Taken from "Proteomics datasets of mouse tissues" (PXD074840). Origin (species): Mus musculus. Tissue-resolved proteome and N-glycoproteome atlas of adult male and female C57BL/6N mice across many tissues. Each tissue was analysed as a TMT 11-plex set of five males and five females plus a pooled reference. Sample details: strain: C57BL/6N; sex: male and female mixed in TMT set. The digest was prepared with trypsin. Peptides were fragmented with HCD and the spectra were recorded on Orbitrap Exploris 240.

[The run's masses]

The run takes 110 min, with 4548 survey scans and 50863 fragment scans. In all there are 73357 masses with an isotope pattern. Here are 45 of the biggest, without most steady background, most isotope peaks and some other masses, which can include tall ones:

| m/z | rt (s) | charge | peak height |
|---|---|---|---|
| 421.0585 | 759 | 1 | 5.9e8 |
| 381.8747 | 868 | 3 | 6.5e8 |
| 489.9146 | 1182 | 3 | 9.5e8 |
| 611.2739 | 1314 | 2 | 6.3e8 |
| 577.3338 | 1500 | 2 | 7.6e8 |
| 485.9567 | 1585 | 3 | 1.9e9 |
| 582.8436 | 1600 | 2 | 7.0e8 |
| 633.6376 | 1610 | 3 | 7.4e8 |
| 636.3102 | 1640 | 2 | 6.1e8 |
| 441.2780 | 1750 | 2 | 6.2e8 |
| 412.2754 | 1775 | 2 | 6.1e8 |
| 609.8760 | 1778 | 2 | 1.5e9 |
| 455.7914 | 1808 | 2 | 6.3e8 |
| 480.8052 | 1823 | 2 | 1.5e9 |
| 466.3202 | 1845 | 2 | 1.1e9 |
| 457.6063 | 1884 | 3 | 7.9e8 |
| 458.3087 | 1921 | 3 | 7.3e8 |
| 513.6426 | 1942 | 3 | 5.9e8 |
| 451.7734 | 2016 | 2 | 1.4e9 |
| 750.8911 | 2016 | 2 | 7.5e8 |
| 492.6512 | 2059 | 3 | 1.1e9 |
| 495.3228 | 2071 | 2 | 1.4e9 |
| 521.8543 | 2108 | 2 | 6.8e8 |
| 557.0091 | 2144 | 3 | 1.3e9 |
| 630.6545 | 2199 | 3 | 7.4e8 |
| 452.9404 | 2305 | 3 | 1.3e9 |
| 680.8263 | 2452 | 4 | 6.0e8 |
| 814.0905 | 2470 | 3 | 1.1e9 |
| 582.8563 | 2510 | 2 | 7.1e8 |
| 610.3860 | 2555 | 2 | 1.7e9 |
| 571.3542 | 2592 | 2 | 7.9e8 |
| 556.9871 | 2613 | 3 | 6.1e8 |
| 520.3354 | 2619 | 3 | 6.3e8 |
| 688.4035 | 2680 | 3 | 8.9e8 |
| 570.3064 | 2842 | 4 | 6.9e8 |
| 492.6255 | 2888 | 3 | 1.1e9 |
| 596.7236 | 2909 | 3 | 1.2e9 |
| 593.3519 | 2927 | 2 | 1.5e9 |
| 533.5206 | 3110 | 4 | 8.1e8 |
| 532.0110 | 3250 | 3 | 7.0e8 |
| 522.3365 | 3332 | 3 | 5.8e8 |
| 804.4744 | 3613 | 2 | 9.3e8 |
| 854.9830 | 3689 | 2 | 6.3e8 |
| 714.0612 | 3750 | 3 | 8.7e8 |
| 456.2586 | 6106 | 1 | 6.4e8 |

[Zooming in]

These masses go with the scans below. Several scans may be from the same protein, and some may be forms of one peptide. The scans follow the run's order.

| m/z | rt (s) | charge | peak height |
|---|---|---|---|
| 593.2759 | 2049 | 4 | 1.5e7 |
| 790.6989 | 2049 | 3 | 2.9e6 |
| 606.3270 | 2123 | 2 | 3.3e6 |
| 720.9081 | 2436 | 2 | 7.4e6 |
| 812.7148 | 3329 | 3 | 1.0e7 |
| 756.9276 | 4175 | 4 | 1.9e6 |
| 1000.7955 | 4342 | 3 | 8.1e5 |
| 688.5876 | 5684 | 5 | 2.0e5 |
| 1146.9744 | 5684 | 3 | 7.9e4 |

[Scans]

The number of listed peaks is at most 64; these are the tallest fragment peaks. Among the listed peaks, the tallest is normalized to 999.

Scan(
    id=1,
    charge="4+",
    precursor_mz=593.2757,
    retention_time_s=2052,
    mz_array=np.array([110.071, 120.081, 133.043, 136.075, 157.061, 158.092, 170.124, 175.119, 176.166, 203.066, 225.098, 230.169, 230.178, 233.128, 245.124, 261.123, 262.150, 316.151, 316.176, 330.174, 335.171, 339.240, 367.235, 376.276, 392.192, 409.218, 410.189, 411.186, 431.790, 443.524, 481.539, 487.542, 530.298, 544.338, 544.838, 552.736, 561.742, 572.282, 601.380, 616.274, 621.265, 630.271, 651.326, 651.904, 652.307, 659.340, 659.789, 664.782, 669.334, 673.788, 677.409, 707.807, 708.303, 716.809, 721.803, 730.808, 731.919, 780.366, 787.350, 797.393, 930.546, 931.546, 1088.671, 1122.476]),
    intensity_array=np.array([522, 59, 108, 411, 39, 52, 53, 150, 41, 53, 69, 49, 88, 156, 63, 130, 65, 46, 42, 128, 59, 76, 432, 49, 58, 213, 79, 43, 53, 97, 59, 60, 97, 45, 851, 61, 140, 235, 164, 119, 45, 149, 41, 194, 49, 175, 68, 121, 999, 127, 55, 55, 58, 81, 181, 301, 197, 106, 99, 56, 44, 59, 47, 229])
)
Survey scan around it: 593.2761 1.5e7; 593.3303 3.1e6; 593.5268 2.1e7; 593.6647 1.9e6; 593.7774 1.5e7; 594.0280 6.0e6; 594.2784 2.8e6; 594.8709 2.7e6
Annotated peaks: 175.119: y(1) +R, 262.150: y(2) +S, 409.218: y(3) +F, 572.282: y(4) +Y, 669.334: y(5) +P, 335.171: y(5)^2, 797.393: y(6) +Q, 367.235: b(1) +(+229.16)-H, 530.298: b(2) +Y, 659.340: b(3) +E, 330.174: b(3)^2, 410.189: b(4)^2 +C(+57.02), 1122.476: b(7) +STD, 561.742: b(7)^2, 630.271: b(8)^2 +H, 673.788: b(9)^2 +S, 730.808: b(10)^2 +N, 487.542: b(10)^3, 787.350: b(11)^2 +L, 158.092: y(1)-17, 245.124: y(2)-17, 392.192: y(3)-17, 651.326: y(5)-18, 652.307: y(5)-17, 780.366: y(6)-17, 552.736: b(7)-18^2, 621.265: b(8)-18^2, 664.782: b(9)-18^2, 721.803: b(10)-18^2, 339.240: a(1), 225.098: internal HS, 233.128: internal PY-28, 261.123: internal PY, 110.071: imm. H, 120.081: imm. F, 133.043: imm. C(cam), 136.075: imm. Y, 230.169: tag ion
Ranked matches:
- (+229.16)-HYEC(+57.02)STDHSNLQPYFSR (confidence 99%)

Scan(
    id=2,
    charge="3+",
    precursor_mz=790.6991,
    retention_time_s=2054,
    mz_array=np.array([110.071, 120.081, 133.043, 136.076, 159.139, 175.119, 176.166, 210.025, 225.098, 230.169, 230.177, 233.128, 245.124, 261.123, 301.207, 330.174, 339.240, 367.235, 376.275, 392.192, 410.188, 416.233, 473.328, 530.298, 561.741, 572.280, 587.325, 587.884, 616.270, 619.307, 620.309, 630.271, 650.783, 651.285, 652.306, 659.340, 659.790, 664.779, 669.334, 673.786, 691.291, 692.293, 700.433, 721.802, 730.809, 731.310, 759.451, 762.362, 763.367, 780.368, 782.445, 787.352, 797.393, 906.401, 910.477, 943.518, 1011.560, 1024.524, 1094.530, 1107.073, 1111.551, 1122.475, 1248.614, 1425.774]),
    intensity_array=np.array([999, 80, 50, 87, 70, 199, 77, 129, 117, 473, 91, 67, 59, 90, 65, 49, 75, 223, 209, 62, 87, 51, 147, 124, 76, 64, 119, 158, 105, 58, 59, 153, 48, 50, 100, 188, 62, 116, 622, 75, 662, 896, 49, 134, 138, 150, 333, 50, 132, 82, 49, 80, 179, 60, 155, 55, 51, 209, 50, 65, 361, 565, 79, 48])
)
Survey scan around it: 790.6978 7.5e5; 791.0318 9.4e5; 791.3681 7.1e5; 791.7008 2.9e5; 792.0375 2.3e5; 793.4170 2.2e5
Same neutral mass as scan 1, in a different charge state and at about the same time. The peaks in common include scan 1's b(8)^2, b(9)^2, b(10)^2, b(11)^2, y(1), y(4), y(5) and y(6).
Annotated peaks: 175.119: y(1) +R, 572.280: y(4) +YFS, 669.334: y(5) +P, 797.393: y(6) +Q, 910.477: y(7) +L, 1024.524: y(8) +N, 1111.551: y(9) +S, 1248.614: y(10) +H, 367.235: b(1) +(+229.16)-H, 530.298: b(2) +Y, 659.340: b(3) +E, 330.174: b(3)^2, 410.188: b(4)^2 +C(+57.02), 906.401: b(5) +S, 1122.475: b(7) +TD, 561.741: b(7)^2, 630.271: b(8)^2 +H, 673.786: b(9)^2 +S, 730.809: b(10)^2 +N, 787.352: b(11)^2 +L, 245.124: y(2)-17, 392.192: y(3)-17, 652.306: y(5)-17, 780.368: y(6)-17, 1094.530: y(9)-17, 664.779: b(9)-18^2, 721.802: b(10)-18^2, 339.240: a(1), 225.098: internal HS, 233.128: internal PY-28, 261.123: internal PY, 110.071: imm. H, 120.081: imm. F, 133.043: imm. C(cam), 136.076: imm. Y, 230.169: tag ion, 731.310: b(10)^2 13C
Ranked matches:
- (+229.16)-HYEC(+57.02)STDHSNLQPYFSR (confidence 99%)

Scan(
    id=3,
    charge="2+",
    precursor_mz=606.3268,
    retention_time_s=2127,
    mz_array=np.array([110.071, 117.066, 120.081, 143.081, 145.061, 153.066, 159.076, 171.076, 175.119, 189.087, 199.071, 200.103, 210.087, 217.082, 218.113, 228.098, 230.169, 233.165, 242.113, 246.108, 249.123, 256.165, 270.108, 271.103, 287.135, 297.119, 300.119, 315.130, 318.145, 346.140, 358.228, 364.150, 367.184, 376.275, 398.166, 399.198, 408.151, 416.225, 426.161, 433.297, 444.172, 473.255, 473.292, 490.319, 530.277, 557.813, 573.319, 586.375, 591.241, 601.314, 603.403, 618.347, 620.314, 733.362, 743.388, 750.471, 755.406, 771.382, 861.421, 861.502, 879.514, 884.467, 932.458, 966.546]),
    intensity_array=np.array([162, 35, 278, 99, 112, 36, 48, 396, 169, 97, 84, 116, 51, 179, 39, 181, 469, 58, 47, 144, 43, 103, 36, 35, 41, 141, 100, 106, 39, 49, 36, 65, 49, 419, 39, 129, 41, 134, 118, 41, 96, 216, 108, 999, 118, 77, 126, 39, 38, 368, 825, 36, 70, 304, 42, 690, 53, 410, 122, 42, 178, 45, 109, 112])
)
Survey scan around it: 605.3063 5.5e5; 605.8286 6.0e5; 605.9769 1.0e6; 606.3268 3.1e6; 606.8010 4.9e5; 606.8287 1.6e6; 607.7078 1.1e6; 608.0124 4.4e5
Annotated peaks: 376.275: y(1) +K(+229.16), 490.319: y(2) +N, 603.403: y(3) +L, 750.471: y(4) +F, 879.514: y(5) +E, 966.546: y(6) +S, 145.061: b(2) +SG, 246.108: b(3) +T, 473.292: y(2)-17, 586.375: y(3)-17, 861.502: y(5)-18, 228.098: b(3)-18, 315.130: b(4)-18, 444.172: b(5)-18, 591.241: b(6)-18, 117.066: a(2), 218.113: a(3), 159.076: internal GT, 171.076: internal TS-18, 189.087: internal TS, 199.071: internal SE-18, 217.082: internal SE, 346.140: internal SEF-18, 364.150: internal SEF, 120.081: imm. F, 230.169: tag ion
Ranked matches:
- SGTSEFLNK(+229.16) (confidence 99%)

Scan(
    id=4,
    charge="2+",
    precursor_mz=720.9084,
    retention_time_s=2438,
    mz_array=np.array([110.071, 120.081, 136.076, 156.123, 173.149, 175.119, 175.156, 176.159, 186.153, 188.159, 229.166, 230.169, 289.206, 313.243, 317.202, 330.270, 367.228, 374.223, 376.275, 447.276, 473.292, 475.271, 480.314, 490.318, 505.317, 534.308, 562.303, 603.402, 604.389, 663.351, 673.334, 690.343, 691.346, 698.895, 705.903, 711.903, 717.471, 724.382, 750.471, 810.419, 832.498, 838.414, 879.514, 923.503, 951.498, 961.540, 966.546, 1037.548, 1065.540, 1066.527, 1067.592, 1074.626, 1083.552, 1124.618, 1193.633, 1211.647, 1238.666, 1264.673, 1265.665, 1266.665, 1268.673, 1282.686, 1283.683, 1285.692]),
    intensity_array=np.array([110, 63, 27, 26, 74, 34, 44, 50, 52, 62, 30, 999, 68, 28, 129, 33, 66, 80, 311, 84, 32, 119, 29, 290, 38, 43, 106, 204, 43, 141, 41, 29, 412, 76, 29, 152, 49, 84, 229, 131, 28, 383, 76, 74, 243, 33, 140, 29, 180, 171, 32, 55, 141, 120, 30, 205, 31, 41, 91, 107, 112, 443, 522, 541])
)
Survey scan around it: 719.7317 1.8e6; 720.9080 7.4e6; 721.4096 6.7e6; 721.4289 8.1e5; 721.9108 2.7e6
Compared with scan 3, the neutral mass is about 229.16 Da heavier. The peaks in common include scan 3's y(1), y(2), y(3), y(4), y(5) and y(6). Moved by the same mass: that scan's b(2) to 374.223, b(3) to 475.271.
Annotated peaks: 376.275: y(1) +K(+229.16), 490.318: y(2) +N, 603.402: y(3) +L, 750.471: y(4) +F, 879.514: y(5) +E, 966.546: y(6) +S, 1067.592: y(7) +T, 1124.618: y(8) +G, 317.202: b(1) +(+229.16)-S, 374.223: b(2) +G, 475.271: b(3) +T, 562.303: b(4) +S, 691.346: b(5) +E, 838.414: b(6) +F, 951.498: b(7) +L, 1065.540: b(8) +N, 473.292: y(2)-17, 367.228: y(4)-17^2, 673.334: b(5)-18, 289.206: a(1), 447.276: a(3), 534.308: a(4), 663.351: a(5), 810.419: a(6), 923.503: a(7), 1037.548: a(8), 711.903: parent-18^2, 120.081: imm. F, 230.169: tag ion
Ranked matches:
- (+229.16)-SGTSEFLNK(+229.16) (confidence 99%)

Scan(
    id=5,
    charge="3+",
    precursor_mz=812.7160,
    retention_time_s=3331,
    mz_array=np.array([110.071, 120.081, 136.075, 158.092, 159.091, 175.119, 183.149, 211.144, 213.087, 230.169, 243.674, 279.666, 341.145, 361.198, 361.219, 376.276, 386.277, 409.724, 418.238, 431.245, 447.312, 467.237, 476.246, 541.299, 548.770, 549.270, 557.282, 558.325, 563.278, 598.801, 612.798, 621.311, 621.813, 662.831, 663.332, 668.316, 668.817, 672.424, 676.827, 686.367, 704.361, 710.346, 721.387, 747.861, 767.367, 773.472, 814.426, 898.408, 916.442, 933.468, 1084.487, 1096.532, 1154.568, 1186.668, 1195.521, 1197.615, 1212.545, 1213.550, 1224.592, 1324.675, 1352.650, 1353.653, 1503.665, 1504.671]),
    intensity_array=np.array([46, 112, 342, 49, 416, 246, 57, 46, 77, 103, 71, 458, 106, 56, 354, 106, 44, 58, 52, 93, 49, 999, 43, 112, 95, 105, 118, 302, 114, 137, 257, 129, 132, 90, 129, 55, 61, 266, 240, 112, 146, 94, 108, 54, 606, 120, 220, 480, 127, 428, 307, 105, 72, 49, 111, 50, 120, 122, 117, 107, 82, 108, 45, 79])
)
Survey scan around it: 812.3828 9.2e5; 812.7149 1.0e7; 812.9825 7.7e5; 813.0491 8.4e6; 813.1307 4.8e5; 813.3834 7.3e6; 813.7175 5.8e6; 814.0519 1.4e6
Annotated peaks: 175.119: y(1) +R, 361.219: y(3) +SV, 476.246: y(4) +D, 563.278: y(5) +S, 710.346: y(6) +F, 767.367: y(7) +G, 898.408: y(8) +M, 1084.487: y(9) +W, 1212.545: y(10) +Q, 1503.665: y(12) +YQ, 386.277: b(1) +(+229.16)-R, 558.325: b(3) +GD, 279.666: b(3)^2, 721.387: b(4) +Y, 361.198: b(4)^2, 409.724: b(5)^2 +P, 933.468: b(6) +D, 467.237: b(6)^2, 1096.532: b(7) +Y, 548.770: b(7)^2, 1224.592: b(8) +Q, 612.798: b(8)^2, 1352.650: b(9) +Q, 676.827: b(9)^2, 158.092: y(1)-17, 1195.521: y(10)-17, 541.299: b(3)-17, 704.361: b(4)-17, 916.442: b(6)-17, 668.316: b(9)-17^2, 213.087: internal PD, 120.081: imm. F, 136.075: imm. Y, 159.091: imm. W, 230.169: tag ion, 549.270: b(7)^2 13C, 668.817: b(9)-17^2 13C, 1213.550: y(10) 13C, 1353.653: b(9) 13C, 1504.671: y(12) 13C
Ranked matches:
- (+229.16)-RGDYPDYQQWMGFSDSVR (confidence 99%)

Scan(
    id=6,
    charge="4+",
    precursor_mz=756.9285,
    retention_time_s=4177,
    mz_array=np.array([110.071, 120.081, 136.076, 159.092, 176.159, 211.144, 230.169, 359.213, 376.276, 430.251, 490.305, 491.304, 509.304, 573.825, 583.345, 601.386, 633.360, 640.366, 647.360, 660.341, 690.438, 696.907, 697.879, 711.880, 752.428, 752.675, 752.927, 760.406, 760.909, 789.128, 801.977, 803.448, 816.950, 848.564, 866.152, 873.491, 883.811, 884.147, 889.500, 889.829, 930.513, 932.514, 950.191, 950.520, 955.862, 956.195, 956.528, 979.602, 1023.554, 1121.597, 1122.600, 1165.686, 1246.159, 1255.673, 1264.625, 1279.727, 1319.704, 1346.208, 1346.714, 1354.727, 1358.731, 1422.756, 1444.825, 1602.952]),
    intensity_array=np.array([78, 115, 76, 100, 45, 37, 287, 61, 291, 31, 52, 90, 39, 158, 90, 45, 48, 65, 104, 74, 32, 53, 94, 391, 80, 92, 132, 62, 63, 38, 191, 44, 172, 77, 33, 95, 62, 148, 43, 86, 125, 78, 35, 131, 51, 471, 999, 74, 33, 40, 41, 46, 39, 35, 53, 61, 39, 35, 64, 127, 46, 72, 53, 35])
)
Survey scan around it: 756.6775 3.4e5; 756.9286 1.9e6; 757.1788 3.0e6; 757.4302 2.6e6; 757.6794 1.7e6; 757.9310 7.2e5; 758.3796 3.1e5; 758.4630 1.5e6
Annotated peaks: 376.276: y(1) +K(+229.16), 491.304: y(2) +D, 848.564: y(3) +K(+229.16), 979.602: y(4) +M, 490.305: y(4)^2, 1165.686: y(5) +W, 583.345: y(5)^2, 1279.727: y(6) +N, 640.366: y(6)^2, 696.907: y(7)^2 +L, 1602.952: y(9) +PL, 801.977: y(9)^2, 789.128: y(13)^3, 889.500: y(16)^3 +ATE, 359.213: b(1) +(+229.16)-E, 430.251: b(2) +A, 660.341: b(4) +TE, 509.304: b(5)^2 +K(+229.16), 573.825: b(6)^2 +E, 647.360: b(7)^2 +F, 1422.756: b(8) +E, 711.880: b(8)^2, 760.406: b(9)^2 +P, 816.950: b(10)^2 +L, 873.491: b(11)^2 +L, 930.513: b(12)^2 +N, 1023.554: b(13)^2 +W, 883.811: b(16)^3 +MK(+229.16)D, 752.428: parent-18^4, 752.675: parent-17^4, 211.144: internal PL, 120.081: imm. F, 159.092: imm. W, 230.169: tag ion, 752.927: parent-17^4 13C, 760.909: b(9)^2 13C, 884.147: b(16)^3 13C, 889.829: y(16)^3 13C
Ranked matches:
- (+229.16)-EATEK(+229.16)EFEPLLNWMK(+229.16)DK(+229.16) (confidence 99%)

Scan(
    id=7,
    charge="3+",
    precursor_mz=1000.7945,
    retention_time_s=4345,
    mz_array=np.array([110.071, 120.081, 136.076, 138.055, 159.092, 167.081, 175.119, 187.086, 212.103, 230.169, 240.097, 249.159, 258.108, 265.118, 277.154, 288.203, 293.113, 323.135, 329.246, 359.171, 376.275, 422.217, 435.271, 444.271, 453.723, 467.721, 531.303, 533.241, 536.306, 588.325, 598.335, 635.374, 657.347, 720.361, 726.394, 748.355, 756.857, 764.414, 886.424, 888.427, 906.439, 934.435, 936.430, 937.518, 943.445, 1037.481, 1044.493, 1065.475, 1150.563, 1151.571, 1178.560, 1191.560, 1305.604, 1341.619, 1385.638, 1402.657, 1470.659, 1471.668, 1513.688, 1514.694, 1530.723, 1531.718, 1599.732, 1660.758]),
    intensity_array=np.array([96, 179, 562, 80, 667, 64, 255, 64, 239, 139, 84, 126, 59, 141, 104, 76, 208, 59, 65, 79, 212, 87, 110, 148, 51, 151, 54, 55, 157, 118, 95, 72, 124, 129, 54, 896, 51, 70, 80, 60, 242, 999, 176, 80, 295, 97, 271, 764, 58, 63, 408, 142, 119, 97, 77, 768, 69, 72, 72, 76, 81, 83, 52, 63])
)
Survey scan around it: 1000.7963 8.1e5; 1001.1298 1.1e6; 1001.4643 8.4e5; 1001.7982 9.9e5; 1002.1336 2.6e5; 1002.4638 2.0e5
Annotated peaks: 175.119: y(1) +R, 288.203: y(2) +L, 435.271: y(3) +F, 598.335: y(4) +Y, 726.394: y(5) +Q, 886.424: y(6) +C(+57.02), 943.445: y(7) +G, 1044.493: y(8) +T, 1191.560: y(9) +F, 1305.604: y(10) +N, 1402.657: y(11) +P, 1530.723: y(12) +Q, 531.303: b(3) +(+229.16)-VDS, 748.355: b(5) +GC(+57.02), 934.435: b(6) +W, 1065.475: b(7) +M, 1178.560: b(8) +L, 1341.619: b(9) +Y, 1470.659: b(10) +E, 1385.638: y(11)-17, 1513.688: y(12)-17, 756.857: y(12)-18^2, 906.439: a(6), 1037.481: a(7), 1150.563: a(8), 212.103: internal PN, 240.097: internal EQ-18, 249.159: internal LY-28, 258.108: internal EQ, 265.118: internal YE-28, 277.154: internal LY, 293.113: internal YE, 359.171: internal PNF, 120.081: imm. F, 136.076: imm. Y, 159.092: imm. W, 230.169: tag ion, 1151.571: a(8) 13C, 1471.668: b(10) 13C, 1514.694: y(12)-17 13C, 1531.718: y(12) 13C
Ranked matches:
- (+229.16)-VDSGC(+57.02)WMLYEQPNFTGC(+57.02)QYFLR (confidence 99%)

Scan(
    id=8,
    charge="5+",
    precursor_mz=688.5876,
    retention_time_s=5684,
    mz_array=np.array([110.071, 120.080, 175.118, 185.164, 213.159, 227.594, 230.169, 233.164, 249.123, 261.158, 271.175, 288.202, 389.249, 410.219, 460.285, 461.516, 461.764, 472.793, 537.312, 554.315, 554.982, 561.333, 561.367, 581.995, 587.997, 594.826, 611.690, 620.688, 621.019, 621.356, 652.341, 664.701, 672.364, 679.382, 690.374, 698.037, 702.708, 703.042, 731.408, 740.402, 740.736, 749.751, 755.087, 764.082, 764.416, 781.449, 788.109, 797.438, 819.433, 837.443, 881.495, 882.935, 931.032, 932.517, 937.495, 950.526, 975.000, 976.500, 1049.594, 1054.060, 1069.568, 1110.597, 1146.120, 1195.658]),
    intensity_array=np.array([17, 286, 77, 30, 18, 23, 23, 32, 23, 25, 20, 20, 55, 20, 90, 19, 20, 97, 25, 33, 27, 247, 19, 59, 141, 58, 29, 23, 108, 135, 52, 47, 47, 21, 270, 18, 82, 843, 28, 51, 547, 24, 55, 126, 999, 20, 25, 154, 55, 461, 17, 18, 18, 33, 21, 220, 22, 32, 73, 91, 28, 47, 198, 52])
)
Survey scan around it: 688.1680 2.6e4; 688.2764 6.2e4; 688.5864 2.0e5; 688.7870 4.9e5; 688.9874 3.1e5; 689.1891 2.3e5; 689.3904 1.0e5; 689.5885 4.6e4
Annotated peaks: 175.118: y(1) +R, 288.202: y(2) +L, 389.249: y(3) +T, 460.285: y(4) +A, 561.333: y(5) +T, 690.374: y(6) +E, 837.443: y(7) +F, 950.526: y(8) +L, 1049.594: y(9) +V, 472.793: b(4)^2, 537.312: b(5)^2 +E, 594.826: b(6)^2 +D, 652.341: b(7)^2 +D, 554.315: b(8)^3 +K(+229.16), 881.495: b(9)^2 +T, 587.997: b(9)^3, 931.032: b(10)^2 +V, 621.019: b(10)^3, 664.701: b(11)^3 +M, 1054.060: b(12)^2 +D, 703.042: b(12)^3, 1110.597: b(13)^2 +L, 740.736: b(13)^3, 1146.120: b(14)^2 +A, 764.416: b(14)^3, 1195.658: b(15)^2 +V, 797.438: b(15)^3, 271.175: y(2)-17, 672.364: y(6)-18, 819.433: y(7)-18, 410.219: y(7)-18^2, 932.517: y(8)-18, 185.164: internal VL-28, 213.159: internal VL, 233.164: internal LF-28, 261.158: internal LF, 120.080: imm. F, 230.169: tag ion, 621.356: b(10)^3 13C
Ranked matches:
- (+229.16)-IK(+229.16)EDEDDK(+229.16)TVMDLAVVLFETATLR (confidence 99%)

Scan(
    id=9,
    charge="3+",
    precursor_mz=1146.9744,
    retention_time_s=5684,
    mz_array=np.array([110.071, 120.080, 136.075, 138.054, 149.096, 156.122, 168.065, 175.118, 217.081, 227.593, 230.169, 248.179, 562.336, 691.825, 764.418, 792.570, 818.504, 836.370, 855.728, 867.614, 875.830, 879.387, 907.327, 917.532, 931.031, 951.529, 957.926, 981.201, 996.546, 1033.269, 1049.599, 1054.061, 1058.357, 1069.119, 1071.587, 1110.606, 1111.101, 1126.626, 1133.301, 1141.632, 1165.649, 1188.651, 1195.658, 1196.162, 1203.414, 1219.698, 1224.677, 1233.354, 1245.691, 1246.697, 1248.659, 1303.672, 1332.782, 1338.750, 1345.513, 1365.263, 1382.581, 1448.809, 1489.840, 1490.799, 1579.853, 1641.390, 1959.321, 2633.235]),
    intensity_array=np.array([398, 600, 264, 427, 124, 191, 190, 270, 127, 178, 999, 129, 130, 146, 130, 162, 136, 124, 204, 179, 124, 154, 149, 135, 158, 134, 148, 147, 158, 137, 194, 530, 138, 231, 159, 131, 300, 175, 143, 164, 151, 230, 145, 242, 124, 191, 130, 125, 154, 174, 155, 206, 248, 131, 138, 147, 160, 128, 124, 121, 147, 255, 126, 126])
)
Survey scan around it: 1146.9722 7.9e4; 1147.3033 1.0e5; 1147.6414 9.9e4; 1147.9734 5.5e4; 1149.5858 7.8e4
The same neutral mass as scan 8, at another charge and at about the same time. Recurring here: scan 8's b(10)^2, b(12)^2, b(13)^2, b(15)^2, y(1) and y(9).
Annotated peaks: 175.118: y(1) +R, 1049.599: y(9), 1219.698: y(11) +AV, 1332.782: y(12) +L, 1188.651: b(6), 1303.672: b(7) +D, 931.031: b(10)^2 +K(+229.16)TV, 996.546: b(11)^2 +M, 1054.061: b(12)^2 +D, 1110.606: b(13)^2 +L, 1195.658: b(15)^2 +AV, 120.080: imm. F, 230.169: tag ion, 1111.101: b(13)^2 13C, 1196.162: b(15)^2 13C
Ranked matches:
- (+229.16)-IK(+229.16)EDEDDK(+229.16)TVMDLAVVLFETATLR (confidence 90%)

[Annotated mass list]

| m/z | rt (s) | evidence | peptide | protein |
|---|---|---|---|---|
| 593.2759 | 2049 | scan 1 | (+229.16)-HYEC(+57.02)STDHSNLQPYFSR | Crygd (or a close relative) |
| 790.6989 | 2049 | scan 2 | (+229.16)-HYEC(+57.02)STDHSNLQPYFSR | Crygd (or a close relative) |
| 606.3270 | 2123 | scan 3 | SGTSEFLNK(+229.16) | Hsp90b1 |
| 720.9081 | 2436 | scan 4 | (+229.16)-SGTSEFLNK(+229.16) | Hsp90b1 |
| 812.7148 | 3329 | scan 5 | (+229.16)-RGDYPDYQQWMGFSDSVR | Crygd (or a close relative) |
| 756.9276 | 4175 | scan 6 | (+229.16)-EATEK(+229.16)EFEPLLNWMK(+229.16)DK(+229.16) | Hsp90b1 |
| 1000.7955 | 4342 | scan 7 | (+229.16)-VDSGC(+57.02)WMLYEQPNFTGC(+57.02)QYFLR | Crygd |
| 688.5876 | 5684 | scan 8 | (+229.16)-IK(+229.16)EDEDDK(+229.16)TVMDLAVVLFETATLR | Hsp90b1 |
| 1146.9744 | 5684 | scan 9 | (+229.16)-IK(+229.16)EDEDDK(+229.16)TVMDLAVVLFETATLR | Hsp90b1 |

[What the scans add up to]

- Scans 1, 2, 5 and 7: 3 peptides of Gamma-crystallin D (Crygd, P04342). These scans cover residues 16-32 and 38-77 of its 174 residues. 2 of the peptides could also come from a close relative.
- Scans 3, 4, 6, 8 and 9: 3 peptides of Endoplasmin (Hsp90b1, P08113). These scans cover residues 169-177, 609-625 and 701-724 of its 802 residues.